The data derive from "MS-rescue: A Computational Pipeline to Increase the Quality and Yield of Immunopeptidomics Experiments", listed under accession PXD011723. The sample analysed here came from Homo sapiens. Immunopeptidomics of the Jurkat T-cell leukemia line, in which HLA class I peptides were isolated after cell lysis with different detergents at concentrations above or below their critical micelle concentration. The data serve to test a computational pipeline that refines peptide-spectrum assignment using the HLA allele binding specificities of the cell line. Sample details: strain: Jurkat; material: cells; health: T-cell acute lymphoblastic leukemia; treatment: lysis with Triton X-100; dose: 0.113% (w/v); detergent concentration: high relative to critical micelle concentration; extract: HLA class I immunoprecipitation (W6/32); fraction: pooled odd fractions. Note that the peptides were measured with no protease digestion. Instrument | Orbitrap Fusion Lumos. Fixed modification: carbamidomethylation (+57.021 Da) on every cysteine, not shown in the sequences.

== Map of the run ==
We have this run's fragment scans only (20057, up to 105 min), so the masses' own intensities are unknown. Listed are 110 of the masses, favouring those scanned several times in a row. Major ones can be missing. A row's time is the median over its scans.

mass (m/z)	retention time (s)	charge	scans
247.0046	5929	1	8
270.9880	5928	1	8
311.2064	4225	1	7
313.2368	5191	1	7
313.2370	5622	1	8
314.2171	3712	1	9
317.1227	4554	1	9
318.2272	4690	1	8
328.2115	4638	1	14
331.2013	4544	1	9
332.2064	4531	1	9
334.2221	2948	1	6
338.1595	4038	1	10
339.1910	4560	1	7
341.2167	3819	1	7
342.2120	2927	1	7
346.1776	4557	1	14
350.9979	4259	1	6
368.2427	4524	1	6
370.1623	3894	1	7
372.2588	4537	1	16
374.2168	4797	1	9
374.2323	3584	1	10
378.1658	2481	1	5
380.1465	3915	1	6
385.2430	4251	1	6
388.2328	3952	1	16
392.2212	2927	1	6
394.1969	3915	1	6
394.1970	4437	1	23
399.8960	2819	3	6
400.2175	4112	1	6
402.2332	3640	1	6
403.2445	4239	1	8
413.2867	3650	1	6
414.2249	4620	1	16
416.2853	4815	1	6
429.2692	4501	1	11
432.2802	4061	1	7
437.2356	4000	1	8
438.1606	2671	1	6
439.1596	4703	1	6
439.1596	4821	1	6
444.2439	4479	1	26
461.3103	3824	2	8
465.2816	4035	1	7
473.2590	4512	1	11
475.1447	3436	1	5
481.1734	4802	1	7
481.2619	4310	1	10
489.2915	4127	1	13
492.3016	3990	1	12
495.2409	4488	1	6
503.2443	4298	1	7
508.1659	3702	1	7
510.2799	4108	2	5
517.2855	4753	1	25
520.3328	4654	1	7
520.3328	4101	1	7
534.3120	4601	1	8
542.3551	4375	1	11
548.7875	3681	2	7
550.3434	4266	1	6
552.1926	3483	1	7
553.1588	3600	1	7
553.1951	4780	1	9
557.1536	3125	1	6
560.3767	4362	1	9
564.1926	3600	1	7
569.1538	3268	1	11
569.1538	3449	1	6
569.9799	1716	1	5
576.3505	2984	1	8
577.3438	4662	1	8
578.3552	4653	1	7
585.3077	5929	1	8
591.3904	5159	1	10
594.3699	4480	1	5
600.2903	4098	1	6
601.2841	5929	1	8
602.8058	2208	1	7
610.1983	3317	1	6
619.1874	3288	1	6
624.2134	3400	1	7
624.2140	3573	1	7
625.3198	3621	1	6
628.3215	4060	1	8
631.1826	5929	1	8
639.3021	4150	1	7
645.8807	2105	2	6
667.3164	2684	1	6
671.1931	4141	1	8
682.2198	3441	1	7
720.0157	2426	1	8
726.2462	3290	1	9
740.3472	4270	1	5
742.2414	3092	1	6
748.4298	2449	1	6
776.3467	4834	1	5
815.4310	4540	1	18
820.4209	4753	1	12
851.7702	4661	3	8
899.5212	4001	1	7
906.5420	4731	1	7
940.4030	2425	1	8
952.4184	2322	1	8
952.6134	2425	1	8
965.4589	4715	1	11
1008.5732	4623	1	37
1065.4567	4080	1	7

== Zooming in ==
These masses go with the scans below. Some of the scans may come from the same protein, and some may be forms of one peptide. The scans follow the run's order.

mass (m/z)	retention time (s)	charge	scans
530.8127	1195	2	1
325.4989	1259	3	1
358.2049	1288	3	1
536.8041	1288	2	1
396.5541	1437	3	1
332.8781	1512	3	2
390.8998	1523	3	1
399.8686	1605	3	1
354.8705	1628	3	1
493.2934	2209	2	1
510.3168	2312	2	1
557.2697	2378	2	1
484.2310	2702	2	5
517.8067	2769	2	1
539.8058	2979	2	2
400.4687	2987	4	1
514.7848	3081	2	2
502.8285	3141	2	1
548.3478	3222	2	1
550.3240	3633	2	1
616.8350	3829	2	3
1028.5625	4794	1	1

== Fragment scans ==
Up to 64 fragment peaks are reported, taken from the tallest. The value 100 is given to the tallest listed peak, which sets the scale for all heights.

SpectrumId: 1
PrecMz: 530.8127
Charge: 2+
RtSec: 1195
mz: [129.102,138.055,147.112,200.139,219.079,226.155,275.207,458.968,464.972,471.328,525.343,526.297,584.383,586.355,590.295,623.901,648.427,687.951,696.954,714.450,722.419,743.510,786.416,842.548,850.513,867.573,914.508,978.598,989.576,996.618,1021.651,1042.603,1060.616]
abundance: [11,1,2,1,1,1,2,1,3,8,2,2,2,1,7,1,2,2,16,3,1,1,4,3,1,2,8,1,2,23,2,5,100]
Ranked matches:
- AM[Oxidation]KKDPVKK (99%)
Interpreted peaks: precursor 1060.616, y(1)-H2O 129.102, y(4) 471.328, b(8) 914.508, b(5) 590.295, b(7) 786.416, y(7) 842.548, y(6) 714.450, y(1) 147.112, y(2) 275.207, y(8) 989.576, b(5)-CH4SO 526.297, b(8)-CH4SO 850.513, y(5) 586.355, b(2) 219.079, b(7)-CH4SO 722.419

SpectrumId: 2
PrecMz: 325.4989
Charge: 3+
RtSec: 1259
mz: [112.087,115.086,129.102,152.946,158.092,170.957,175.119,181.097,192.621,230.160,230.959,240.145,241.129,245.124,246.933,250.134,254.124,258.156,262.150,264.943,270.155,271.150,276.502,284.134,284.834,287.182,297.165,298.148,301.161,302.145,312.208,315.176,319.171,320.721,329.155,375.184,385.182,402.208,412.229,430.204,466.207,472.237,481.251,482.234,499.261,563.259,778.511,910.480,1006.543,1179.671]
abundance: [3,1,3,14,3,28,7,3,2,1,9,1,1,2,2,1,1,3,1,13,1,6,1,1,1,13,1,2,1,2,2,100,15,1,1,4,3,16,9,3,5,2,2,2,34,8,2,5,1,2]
Ranked matches:
- RTGPPM[Oxidation]GSR (99%)
Interpreted peaks: b(3) 315.176, y(5)-CH4SO 499.261, y(4)-CH4SO 402.208, y(3) 319.171, a(3) 287.182, b(4) 412.229, y(5) 563.259, y(1) 175.119, y(4) 466.207, R-NH3 immonium 112.087, b(3) 2+ 158.092, b(2) 258.156, y(2)-NH3 245.124, y(3)-NH3 302.145, b(3)-NH3 298.148, b(2)-H2O 240.145, b(3)-H2O 297.165, b(2)-NH3 241.129, a(2) 230.160, y(3)-H2O 301.161, y(2) 262.150

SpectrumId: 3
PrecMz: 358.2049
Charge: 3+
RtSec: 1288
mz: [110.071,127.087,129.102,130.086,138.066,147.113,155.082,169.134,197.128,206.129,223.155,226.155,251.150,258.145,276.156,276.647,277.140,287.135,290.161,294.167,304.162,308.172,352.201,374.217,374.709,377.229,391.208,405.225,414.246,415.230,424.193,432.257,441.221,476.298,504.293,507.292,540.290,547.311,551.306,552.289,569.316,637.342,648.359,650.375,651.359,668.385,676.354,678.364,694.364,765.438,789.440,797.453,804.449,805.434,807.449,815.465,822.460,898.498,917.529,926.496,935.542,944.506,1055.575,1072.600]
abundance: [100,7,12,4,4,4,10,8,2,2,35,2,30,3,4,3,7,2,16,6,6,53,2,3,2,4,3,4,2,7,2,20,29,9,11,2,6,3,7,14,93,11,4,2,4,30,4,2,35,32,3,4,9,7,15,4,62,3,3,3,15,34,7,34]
Ranked matches:
- HLGPVHREK (99%)
Interpreted peaks: H immonium 110.071, y(4) 569.316, y(7) 822.460, b(3) 308.172, a(2) 223.155, precursor 1072.600, y(6) 765.438, b(2) 251.150, y(5) 668.385, y(3) 432.257, b(3)-H2O 290.161, y(8) 935.542, y(4)-NH3 552.289, y(1)-H2O 129.102, b(5) 504.293, int(GP) 155.082, y(7)-H2O 804.449, a(5) 476.298, int(PV-CO) 169.134, y(7)-NH3 805.434, int(GP-CO) 127.087, y(4)-H2O 551.306, y(3)-NH3 415.230, int(HR) 294.167, y(2) 276.156, y(5)-NH3 651.359, y(1)-NH3 130.086, b(7) 797.453, y(1) 147.113, a(4) 377.229, b(4) 405.225, y(4)-NH3 2+ 276.647, y(2)-H2O 258.145, b(8) 926.496, y(8)-H2O 917.529, int(GPVH) 391.208, y(6)-H2O 2+ 374.217, a(8) 898.498, precursor-H2O 3+ 352.201, y(3)-H2O 414.246, y(6)-NH3 2+ 374.709, y(5)-H2O 650.375, int(PV) 197.128

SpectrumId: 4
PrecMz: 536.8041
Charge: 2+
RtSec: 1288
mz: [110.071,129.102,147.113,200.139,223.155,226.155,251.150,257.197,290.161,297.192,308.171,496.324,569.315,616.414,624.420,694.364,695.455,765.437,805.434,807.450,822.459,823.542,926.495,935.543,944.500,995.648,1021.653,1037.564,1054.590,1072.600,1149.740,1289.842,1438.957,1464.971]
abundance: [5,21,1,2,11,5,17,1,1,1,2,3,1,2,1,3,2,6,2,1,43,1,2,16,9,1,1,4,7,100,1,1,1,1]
The same neutral mass as scan 3, in a different charge state and at about the same time. The peaks in common include that scan's b(2), b(3), b(8), y(1), y(4), y(6), y(7) and y(8).
Ranked matches:
- HLGPVHREK (99%)
Interpreted peaks: precursor 1072.600, y(7) 822.459, y(1)-H2O 129.102, b(2) 251.150, y(8) 935.543, a(2) 223.155, y(6) 765.437, H immonium 110.071, b(8) 926.495, b(3) 308.171, y(7)-NH3 805.434, b(3)-H2O 290.161, y(4) 569.315, y(1) 147.113

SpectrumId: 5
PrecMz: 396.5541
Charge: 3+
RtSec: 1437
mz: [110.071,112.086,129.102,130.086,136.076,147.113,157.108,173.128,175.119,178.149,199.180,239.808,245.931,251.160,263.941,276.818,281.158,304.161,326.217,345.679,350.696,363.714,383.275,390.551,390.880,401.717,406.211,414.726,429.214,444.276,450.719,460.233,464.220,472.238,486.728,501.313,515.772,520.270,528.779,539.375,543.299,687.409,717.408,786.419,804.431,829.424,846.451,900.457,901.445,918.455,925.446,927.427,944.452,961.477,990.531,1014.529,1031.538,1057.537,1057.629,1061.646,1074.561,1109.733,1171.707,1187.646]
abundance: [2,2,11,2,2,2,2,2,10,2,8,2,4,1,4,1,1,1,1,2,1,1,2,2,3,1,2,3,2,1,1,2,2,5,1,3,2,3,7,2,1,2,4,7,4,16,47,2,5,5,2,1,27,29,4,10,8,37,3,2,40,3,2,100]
Ranked matches: unidentified

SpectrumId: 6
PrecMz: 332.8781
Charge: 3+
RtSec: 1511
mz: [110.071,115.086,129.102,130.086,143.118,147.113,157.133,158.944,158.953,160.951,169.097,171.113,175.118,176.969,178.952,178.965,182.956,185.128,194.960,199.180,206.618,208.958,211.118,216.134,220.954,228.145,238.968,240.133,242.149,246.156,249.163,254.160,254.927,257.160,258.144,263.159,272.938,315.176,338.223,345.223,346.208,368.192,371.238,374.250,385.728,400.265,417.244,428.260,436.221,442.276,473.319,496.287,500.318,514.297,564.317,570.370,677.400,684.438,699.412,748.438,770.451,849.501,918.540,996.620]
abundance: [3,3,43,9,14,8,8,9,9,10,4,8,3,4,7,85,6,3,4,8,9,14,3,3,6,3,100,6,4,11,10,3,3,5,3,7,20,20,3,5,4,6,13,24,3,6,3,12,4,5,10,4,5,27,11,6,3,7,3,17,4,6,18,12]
Ranked matches:
- ILAGKPAAQK (90%)
Interpreted peaks: y(1)-H2O 129.102, y(5) 514.297, precursor 996.620, y(1)-NH3 130.086, a(2) 199.180, y(1) 147.113, y(2)-H2O 257.160, y(3) 346.208, y(8) 770.451, y(7) 699.412, y(4) 417.244, y(8) 2+ 385.728, y(2)-NH3 258.144

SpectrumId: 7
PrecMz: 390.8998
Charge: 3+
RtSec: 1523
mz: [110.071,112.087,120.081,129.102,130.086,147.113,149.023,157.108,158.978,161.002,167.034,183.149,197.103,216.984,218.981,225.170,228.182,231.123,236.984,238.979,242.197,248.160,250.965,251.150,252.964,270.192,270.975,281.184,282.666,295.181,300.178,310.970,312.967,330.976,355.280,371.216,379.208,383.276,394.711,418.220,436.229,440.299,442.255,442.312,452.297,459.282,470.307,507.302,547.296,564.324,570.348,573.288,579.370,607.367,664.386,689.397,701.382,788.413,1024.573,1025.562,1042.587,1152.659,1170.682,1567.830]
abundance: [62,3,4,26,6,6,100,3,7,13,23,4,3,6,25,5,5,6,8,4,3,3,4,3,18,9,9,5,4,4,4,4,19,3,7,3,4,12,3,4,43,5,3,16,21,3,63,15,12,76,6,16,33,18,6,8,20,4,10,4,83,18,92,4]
Ranked matches:
- RILSHGGFRK (99%)
Interpreted peaks: precursor 1170.682, y(5) 564.324, b(4) 470.307, H immonium 110.071, a(5) 579.370, y(1)-H2O 129.102, b(4)-H2O 452.297, y(6) 701.382, b(5) 607.367, a(4) 442.312, y(4) 507.302, y(5)-NH3 547.296, b(3) 383.276, b(9) 1024.573, b(2) 270.192, a(3) 355.280, y(1) 147.113, y(1)-NH3 130.086, b(6) 664.386, F immonium 120.081, b(5)-H2O 2+ 295.181, int(GGFR) 418.220, y(7) 788.413, y(5) 2+ 282.666, a(2) 242.197, R-NH3 immonium 112.087, y(7) 2+ 394.711

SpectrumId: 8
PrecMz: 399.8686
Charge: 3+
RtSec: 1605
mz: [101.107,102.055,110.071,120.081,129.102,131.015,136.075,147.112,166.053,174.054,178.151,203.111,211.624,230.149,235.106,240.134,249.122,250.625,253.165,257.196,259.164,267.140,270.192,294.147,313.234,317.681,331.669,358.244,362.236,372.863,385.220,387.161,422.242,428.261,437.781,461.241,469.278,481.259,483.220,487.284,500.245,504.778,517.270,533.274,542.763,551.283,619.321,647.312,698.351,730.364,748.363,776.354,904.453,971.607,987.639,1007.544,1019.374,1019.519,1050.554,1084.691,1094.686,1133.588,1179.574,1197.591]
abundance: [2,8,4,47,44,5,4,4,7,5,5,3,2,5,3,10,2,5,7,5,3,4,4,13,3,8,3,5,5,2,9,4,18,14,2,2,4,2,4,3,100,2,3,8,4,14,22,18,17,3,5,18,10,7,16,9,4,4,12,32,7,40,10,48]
Ranked matches:
- LRDDFEKKM[Oxidation] (99%)
Interpreted peaks: b(4) 500.245, precursor 1197.591, F immonium 120.081, a(5) 619.321, y(3) 422.242, b(5) 647.312, b(6) 776.354, y(5) 698.351, y(4) 551.283, y(2) 294.147, b(7) 904.453, b(3) 385.220, y(4)-H2O 533.274, E immonium 102.055, b(2)-NH3 253.165, y(1) 166.053, a(6) 748.363, int(KK) 257.196, y(2)-CH4SO 230.149, b(4) 2+ 250.625, y(3)-CH4SO 358.244, b(4)-NH3 483.220, b(2) 270.192, int(RDD) 387.161, y(4)-H2O 2+ 267.140, y(3)-NH3 2+ 203.111, y(4)-CH4SO 487.284, y(3) 2+ 211.624, K immonium 101.107

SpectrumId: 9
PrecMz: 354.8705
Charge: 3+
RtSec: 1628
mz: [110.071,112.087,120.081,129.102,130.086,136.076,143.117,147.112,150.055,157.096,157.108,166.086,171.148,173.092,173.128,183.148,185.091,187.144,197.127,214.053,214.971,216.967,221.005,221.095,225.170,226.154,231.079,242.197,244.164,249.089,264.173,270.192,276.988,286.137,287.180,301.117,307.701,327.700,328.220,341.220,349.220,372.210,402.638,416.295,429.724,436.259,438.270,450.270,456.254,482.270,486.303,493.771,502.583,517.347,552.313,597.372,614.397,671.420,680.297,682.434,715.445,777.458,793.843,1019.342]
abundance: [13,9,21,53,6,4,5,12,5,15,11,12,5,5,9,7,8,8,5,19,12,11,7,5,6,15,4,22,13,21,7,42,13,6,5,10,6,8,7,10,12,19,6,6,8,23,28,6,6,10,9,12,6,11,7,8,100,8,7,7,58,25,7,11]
Ranked matches:
- VTM[Oxidation]TPTRLK (99%)
Interpreted peaks: y(5) 614.397, y(6) 715.445, y(1)-H2O 129.102, y(6)-H2O 2+ 349.220, y(1) 147.112, y(4) 517.347, y(8) 2+ 482.270, a(2) 173.128, R-NH3 immonium 112.087, y(5)-NH3 597.372, int(TPTR) 456.254, y(5) 2+ 307.701, y(8)-CH4SO 2+ 450.270, y(3) 416.295, y(1)-NH3 130.086

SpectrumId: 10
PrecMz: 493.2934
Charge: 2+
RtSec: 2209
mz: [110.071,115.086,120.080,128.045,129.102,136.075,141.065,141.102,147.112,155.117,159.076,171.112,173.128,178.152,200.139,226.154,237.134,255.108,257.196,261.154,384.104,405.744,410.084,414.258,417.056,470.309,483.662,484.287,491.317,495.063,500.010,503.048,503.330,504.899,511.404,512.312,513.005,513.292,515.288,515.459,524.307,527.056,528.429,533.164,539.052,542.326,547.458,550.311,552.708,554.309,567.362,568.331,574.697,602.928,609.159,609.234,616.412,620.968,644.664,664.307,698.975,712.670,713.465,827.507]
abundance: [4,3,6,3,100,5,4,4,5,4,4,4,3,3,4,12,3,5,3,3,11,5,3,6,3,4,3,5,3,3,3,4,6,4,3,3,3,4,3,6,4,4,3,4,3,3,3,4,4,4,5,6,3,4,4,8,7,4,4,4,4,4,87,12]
Ranked matches:
- GTNPLSRLK (99%)
Interpreted peaks: y(1)-H2O 129.102, y(6) 713.465, y(7) 827.507, y(5) 616.412, y(7) 2+ 414.258, y(4) 503.330, precursor-H2O 2+ 484.287, b(3)-H2O 255.108, y(1) 147.112, y(7)-NH3 2+ 405.744, int(PLSRL) 567.362, int(LSRL) 470.309, b(2)-H2O 141.065, b(2) 159.076

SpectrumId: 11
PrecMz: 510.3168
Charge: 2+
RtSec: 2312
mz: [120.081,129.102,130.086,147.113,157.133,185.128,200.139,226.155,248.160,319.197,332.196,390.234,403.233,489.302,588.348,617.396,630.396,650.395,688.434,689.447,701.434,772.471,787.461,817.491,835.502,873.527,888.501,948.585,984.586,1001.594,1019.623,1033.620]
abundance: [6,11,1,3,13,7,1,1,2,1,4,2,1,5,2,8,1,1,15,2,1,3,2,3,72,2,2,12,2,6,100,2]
Ranked matches:
- ALFAKVAATK (99%)
Interpreted peaks: precursor 1019.623, y(8) 835.502, y(7) 688.434, a(2) 157.133, y(9) 948.585, y(1)-H2O 129.102, y(6) 617.396, b(2) 185.128, F immonium 120.081, y(5) 489.302, b(3) 332.196, y(8)-H2O 817.491, y(1) 147.113, b(8) 772.471, y(4) 390.234, y(2) 248.160, b(4) 403.233, int(AK) 200.139, y(1)-NH3 130.086, b(7) 701.434, y(3) 319.197, b(6) 630.396

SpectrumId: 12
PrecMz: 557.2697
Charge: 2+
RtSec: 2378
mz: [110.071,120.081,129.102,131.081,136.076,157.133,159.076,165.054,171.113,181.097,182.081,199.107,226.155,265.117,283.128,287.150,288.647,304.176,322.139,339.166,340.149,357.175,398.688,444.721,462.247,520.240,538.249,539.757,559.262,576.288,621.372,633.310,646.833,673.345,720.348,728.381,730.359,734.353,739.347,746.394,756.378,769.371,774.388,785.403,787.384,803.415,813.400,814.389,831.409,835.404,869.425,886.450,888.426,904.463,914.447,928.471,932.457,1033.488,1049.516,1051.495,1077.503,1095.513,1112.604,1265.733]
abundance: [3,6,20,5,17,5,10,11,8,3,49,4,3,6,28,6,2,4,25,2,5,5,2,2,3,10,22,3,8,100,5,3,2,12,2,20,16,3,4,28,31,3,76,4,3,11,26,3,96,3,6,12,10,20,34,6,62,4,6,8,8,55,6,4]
Ranked matches:
- FRTGNPTGTY (99%)
Interpreted peaks: b(5) 576.288, b(8) 831.409, b(7) 774.388, b(9) 932.457, y(1) 182.081, b(9)-H2O 914.447, b(7)-H2O 756.378, a(7) 746.394, y(2) 283.128, b(8)-H2O 813.400, y(3)-H2O 322.139, y(5) 538.249, a(9) 904.463, Y immonium 136.076, b(6) 673.345, a(8) 803.415, int(TG) 159.076, y(5)-H2O 520.240, b(5)-NH3 559.262, int(PT-CO) 171.113, F immonium 120.081, b(2)-NH3 287.150, y(2)-H2O 265.117, y(3) 340.149, int(TG-CO) 131.081, int(PTGT) 357.175, b(2) 304.176, int(PT) 199.107, b(4) 462.247, int(PT-H2O) 181.097, b(8)-NH3 814.389, b(5) 2+ 288.647

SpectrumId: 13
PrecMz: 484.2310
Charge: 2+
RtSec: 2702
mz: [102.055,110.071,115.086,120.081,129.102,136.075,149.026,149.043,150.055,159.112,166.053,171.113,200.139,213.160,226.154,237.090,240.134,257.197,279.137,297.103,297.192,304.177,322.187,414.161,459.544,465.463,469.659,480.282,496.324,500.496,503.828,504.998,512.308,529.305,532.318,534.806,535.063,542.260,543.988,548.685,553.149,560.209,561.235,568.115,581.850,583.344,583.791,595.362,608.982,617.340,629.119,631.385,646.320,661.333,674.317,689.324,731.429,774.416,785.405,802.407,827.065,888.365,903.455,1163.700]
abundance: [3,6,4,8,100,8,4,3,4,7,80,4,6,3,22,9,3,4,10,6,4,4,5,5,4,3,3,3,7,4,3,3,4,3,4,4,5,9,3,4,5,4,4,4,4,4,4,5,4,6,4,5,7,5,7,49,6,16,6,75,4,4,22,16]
Ranked matches:
- KPGGSDFLM[Oxidation] (98%)
Interpreted peaks: y(1) 166.053, b(8) 802.407, b(7) 689.324, b(2) 226.154, a(8) 774.416, y(2) 279.137, b(6) 542.260, F immonium 120.081, int(PGGSD) 414.161, a(7) 661.333, b(4)-H2O 322.187, y(1)-CH4SO 102.055

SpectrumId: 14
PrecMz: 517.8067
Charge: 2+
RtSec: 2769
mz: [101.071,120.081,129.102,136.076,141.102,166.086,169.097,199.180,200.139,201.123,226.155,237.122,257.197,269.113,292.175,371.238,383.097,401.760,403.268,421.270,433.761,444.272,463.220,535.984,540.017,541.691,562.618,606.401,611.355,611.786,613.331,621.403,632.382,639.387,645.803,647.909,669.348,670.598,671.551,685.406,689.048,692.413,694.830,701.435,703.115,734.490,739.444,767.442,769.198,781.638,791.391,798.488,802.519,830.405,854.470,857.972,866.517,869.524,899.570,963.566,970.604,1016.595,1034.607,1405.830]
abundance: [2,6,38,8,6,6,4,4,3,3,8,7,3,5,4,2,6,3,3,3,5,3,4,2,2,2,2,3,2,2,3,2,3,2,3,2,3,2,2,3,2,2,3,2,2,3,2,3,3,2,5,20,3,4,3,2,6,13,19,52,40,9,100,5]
Ranked matches:
- APM[Oxidation]IKKIAF (99%)
Interpreted peaks: precursor 1034.607, y(8) 963.566, b(7) 798.488, y(8)-CH4SO 899.570, b(8) 869.524, y(2) 237.122, F immonium 120.081, y(7) 866.517, a(2) 141.102, y(1) 166.086, y(7) 2+ 433.761, b(2) 169.097, y(7)-CH4SO 802.519, b(6) 685.406, y(7)-CH4SO 2+ 401.760, y(5) 606.401, b(7)-CH4SO 734.490, b(6)-CH4SO 621.403

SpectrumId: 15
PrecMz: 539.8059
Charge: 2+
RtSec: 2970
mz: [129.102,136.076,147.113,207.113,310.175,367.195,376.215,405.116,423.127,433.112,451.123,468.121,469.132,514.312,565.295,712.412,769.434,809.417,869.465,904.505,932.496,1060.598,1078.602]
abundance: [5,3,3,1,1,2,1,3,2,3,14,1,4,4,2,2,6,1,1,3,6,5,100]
Ranked matches:
- RLPFPTGYK (99%)
Interpreted peaks: precursor 1078.602, b(8) 932.496, b(7) 769.434, y(1)-H2O 129.102, b(4) 514.312, a(8) 904.505, y(1) 147.113, Y immonium 136.076, y(5) 565.295, y(3) 367.195, b(6) 712.412, y(2) 310.175, b(7)-H2O 2+ 376.215, y(7) 809.417

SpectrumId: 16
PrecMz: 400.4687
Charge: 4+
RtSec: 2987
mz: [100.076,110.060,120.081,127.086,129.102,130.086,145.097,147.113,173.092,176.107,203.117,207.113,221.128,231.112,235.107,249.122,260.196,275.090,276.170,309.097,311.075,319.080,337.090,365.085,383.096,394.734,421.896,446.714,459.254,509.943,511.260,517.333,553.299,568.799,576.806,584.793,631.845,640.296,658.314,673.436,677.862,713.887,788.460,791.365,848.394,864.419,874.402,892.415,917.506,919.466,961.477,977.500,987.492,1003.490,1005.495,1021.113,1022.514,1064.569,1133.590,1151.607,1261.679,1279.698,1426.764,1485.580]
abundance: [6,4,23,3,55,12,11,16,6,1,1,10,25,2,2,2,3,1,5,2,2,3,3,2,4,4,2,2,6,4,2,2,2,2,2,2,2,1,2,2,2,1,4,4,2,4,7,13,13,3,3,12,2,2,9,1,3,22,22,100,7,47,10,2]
Ranked matches:
- ATFKSFEDRVGTIK (99%)
Interpreted peaks: y(10) 1151.607, y(1)-H2O 129.102, y(11) 1279.698, int(TF-CO) 221.128, F immonium 120.081, y(10)-H2O 1133.590, y(9) 1064.569, y(1) 147.113, y(8) 917.506, y(1)-NH3 130.086, a(2) 145.097, int(SF-CO) 207.113, y(12) 1426.764, y(11)-H2O 1261.679, b(2) 173.092, y(8) 2+ 459.254, int(FK) 276.170, y(7) 788.460, y(13) 3+ 509.943, y(7) 2+ 394.734, y(2) 260.196, y(6) 673.436, int(SF) 235.107, int(TF) 249.122, y(11)-NH3 2+ 631.845, int(TF-H2O) 231.112, y(5) 517.333, y(12) 2+ 713.887

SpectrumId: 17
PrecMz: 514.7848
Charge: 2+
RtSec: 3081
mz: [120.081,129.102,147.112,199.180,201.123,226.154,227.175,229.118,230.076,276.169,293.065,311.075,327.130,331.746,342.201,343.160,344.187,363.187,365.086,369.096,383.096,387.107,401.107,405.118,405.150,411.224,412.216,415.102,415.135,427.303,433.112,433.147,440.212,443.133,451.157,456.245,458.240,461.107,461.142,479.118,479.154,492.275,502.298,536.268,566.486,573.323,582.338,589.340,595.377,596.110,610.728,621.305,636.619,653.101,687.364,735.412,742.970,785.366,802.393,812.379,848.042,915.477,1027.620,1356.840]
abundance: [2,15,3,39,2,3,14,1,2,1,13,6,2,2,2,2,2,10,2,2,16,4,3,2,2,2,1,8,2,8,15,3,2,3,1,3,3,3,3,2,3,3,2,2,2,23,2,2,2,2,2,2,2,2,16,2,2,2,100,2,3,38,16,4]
Ranked matches:
- LLDNPISEK (99%)
Interpreted peaks: y(7) 802.393, a(2) 199.180, y(8) 915.477, y(5) 573.323, y(6) 687.364, y(1)-H2O 129.102, b(2) 227.175, y(3) 363.187, y(1) 147.112, b(4) 456.245, y(8) 2+ 458.240, int(LDNP) 440.212, y(7)-NH3 785.366, b(3) 342.201, int(DN) 230.076, b(5)-NH3 536.268, int(IS) 201.123, int(LDN) 343.160, int(DNP) 327.130, y(6) 2+ 344.187, int(NPIS) 412.216, int(LD) 229.118

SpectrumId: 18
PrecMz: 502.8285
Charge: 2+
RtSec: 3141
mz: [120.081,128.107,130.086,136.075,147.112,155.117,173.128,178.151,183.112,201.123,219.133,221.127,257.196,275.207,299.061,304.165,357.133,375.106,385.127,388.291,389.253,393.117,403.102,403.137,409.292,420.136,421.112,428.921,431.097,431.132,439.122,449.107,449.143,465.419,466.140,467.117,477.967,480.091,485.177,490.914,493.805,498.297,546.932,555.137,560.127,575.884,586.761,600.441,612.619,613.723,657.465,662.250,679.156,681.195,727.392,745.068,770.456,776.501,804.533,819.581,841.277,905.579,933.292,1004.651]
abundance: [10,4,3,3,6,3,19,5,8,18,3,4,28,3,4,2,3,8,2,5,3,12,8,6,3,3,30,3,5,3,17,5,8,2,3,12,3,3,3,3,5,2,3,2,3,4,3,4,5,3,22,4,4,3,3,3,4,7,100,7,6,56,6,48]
Ranked matches:
- VTFGVILKK (99%)
Interpreted peaks: y(7) 804.533, y(8) 905.579, precursor 1004.651, y(2)-H2O 257.196, y(6) 657.465, a(2) 173.128, b(2) 201.123, F immonium 120.081, b(2)-H2O 183.112, y(1) 147.112, y(3) 388.291, y(5) 600.441, y(1)-NH3 130.086, y(2) 275.207, int(FGV) 304.165

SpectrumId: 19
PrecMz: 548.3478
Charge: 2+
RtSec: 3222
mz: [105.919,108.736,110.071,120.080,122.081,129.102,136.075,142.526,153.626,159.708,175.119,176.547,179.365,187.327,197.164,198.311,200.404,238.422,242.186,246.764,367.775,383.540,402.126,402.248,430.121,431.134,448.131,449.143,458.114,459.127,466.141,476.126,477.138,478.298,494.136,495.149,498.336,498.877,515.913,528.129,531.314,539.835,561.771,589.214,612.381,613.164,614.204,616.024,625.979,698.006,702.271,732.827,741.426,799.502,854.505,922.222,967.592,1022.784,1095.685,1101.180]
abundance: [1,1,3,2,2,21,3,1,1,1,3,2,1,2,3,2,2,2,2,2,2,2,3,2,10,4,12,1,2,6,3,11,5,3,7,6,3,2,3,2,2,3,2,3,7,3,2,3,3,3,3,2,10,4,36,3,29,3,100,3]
Ranked matches:
- KLIENPLLR (99%)
Interpreted peaks: precursor 1095.685, y(7) 854.505, y(8) 967.592, y(6) 741.426, y(5) 612.381, precursor-NH3 2+ 539.835, y(1) 175.119, y(4) 498.336, b(2) 242.186

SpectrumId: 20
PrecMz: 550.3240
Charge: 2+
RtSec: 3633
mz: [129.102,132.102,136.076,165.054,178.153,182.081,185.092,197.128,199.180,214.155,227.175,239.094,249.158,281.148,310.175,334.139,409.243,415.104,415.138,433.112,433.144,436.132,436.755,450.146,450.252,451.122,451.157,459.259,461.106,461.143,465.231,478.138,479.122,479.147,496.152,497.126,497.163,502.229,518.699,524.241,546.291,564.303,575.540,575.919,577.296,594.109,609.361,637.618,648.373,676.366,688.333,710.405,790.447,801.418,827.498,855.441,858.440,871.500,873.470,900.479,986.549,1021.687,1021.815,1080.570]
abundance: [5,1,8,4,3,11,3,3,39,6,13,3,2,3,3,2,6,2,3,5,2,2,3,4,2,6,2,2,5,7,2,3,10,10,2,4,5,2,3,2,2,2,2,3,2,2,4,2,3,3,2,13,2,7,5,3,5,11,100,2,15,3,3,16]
Ranked matches:
- IIYTSIVYK (99%)
Interpreted peaks: y(7) 873.470, a(2) 199.180, y(8) 986.549, y(6) 710.405, b(2) 227.175, Y immonium 136.076, y(3) 409.243, y(1)-H2O 129.102, y(5) 609.361, y(2) 310.175, int(IYTS) 465.231

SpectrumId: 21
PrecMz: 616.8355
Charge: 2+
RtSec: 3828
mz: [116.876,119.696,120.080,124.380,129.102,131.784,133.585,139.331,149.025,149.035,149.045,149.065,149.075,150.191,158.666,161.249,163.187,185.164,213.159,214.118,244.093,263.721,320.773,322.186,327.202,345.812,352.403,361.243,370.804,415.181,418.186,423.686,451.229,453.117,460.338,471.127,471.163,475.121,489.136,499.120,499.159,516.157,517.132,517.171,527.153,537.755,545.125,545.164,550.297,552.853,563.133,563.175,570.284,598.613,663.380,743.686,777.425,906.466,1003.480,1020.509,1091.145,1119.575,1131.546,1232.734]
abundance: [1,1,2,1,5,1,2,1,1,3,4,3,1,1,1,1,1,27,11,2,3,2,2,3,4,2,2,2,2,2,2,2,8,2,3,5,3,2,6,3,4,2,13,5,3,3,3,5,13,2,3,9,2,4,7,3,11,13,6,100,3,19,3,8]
Ranked matches:
- IVNENLVERF (99%)
Interpreted peaks: y(8) 1020.509, a(2) 185.164, y(9) 1119.575, y(4) 550.297, y(7) 906.466, b(2) 213.159, y(6) 777.425, y(3) 451.229, y(5) 663.380, y(8)-NH3 1003.480, b(3) 327.202, int(NE) 244.093, y(2) 322.186, b(5) 570.284, int(VN) 214.118, F immonium 120.080

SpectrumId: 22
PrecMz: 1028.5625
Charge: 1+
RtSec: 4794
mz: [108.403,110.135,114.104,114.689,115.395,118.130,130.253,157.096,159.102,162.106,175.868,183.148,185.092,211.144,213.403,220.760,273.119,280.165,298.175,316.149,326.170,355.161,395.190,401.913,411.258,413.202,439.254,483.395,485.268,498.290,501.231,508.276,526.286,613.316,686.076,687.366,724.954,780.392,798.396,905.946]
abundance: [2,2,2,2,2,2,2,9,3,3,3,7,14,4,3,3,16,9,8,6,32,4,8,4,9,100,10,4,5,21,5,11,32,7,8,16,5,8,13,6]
Ranked matches:
- SPIDISGQVI (99%)
Interpreted peaks: b(4) 413.202, int(PID) 326.170, b(5) 526.286, a(5) 498.290, int(SGQ) 273.119, b(2) 185.092, b(8) 798.396, b(5)-H2O 508.276, int(PIDI) 439.254, a(2) 157.096, b(8)-H2O 780.392, b(3) 298.175, b(6) 613.316, int(PI-CO) 183.148, int(DIS) 316.149, y(5)-H2O 485.268, int(PI) 211.144

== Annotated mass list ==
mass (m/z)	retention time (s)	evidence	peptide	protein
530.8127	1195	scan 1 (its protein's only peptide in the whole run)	AM[Oxidation]KKDPVKK	HNRNPAB (rests on one peptide)
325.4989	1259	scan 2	RTGPPM[Oxidation]GSR	EIF4H
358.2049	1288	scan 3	HLGPVHREK	NCKAP1L
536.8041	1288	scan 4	HLGPVHREK	NCKAP1L
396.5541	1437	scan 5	not assigned	-
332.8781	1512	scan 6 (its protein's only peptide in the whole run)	ILAGKPAAQK	STX10 (rests on one peptide)
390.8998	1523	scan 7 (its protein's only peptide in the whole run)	RILSHGGFRK	ILF2 (rests on one peptide)
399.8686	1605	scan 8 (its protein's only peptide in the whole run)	LRDDFEKKM[Oxidation]	THRAP3 (rests on one peptide)
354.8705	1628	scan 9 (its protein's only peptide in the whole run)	VTM[Oxidation]TPTRLK	ARHGAP19 (rests on one peptide)
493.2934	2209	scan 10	GTNPLSRLK	HDAC7
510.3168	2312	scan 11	ALFAKVAATK	SATB1
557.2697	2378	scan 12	FRTGNPTGTY	DDX5
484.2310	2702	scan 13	KPGGSDFLM[Oxidation]	ENSA
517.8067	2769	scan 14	APM[Oxidation]IKKIAF	RIF1
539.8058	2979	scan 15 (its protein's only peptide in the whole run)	RLPFPTGYK	SPTY2D1 (rests on one peptide)
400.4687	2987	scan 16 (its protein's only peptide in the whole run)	ATFKSFEDRVGTIK	TPD52L2 (rests on one peptide)
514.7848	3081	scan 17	LLDNPISEK	KNL1
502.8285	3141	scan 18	VTFGVILKK	MCM10
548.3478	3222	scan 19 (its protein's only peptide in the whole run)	KLIENPLLR	SHCBP1 (rests on one peptide)
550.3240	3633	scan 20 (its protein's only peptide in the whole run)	IIYTSIVYK	MALT1 (rests on one peptide)
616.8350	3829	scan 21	IVNENLVERF	RRM2 (or a close relative)
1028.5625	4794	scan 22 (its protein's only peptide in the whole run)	SPIDISGQVI	KIF20B (rests on one peptide)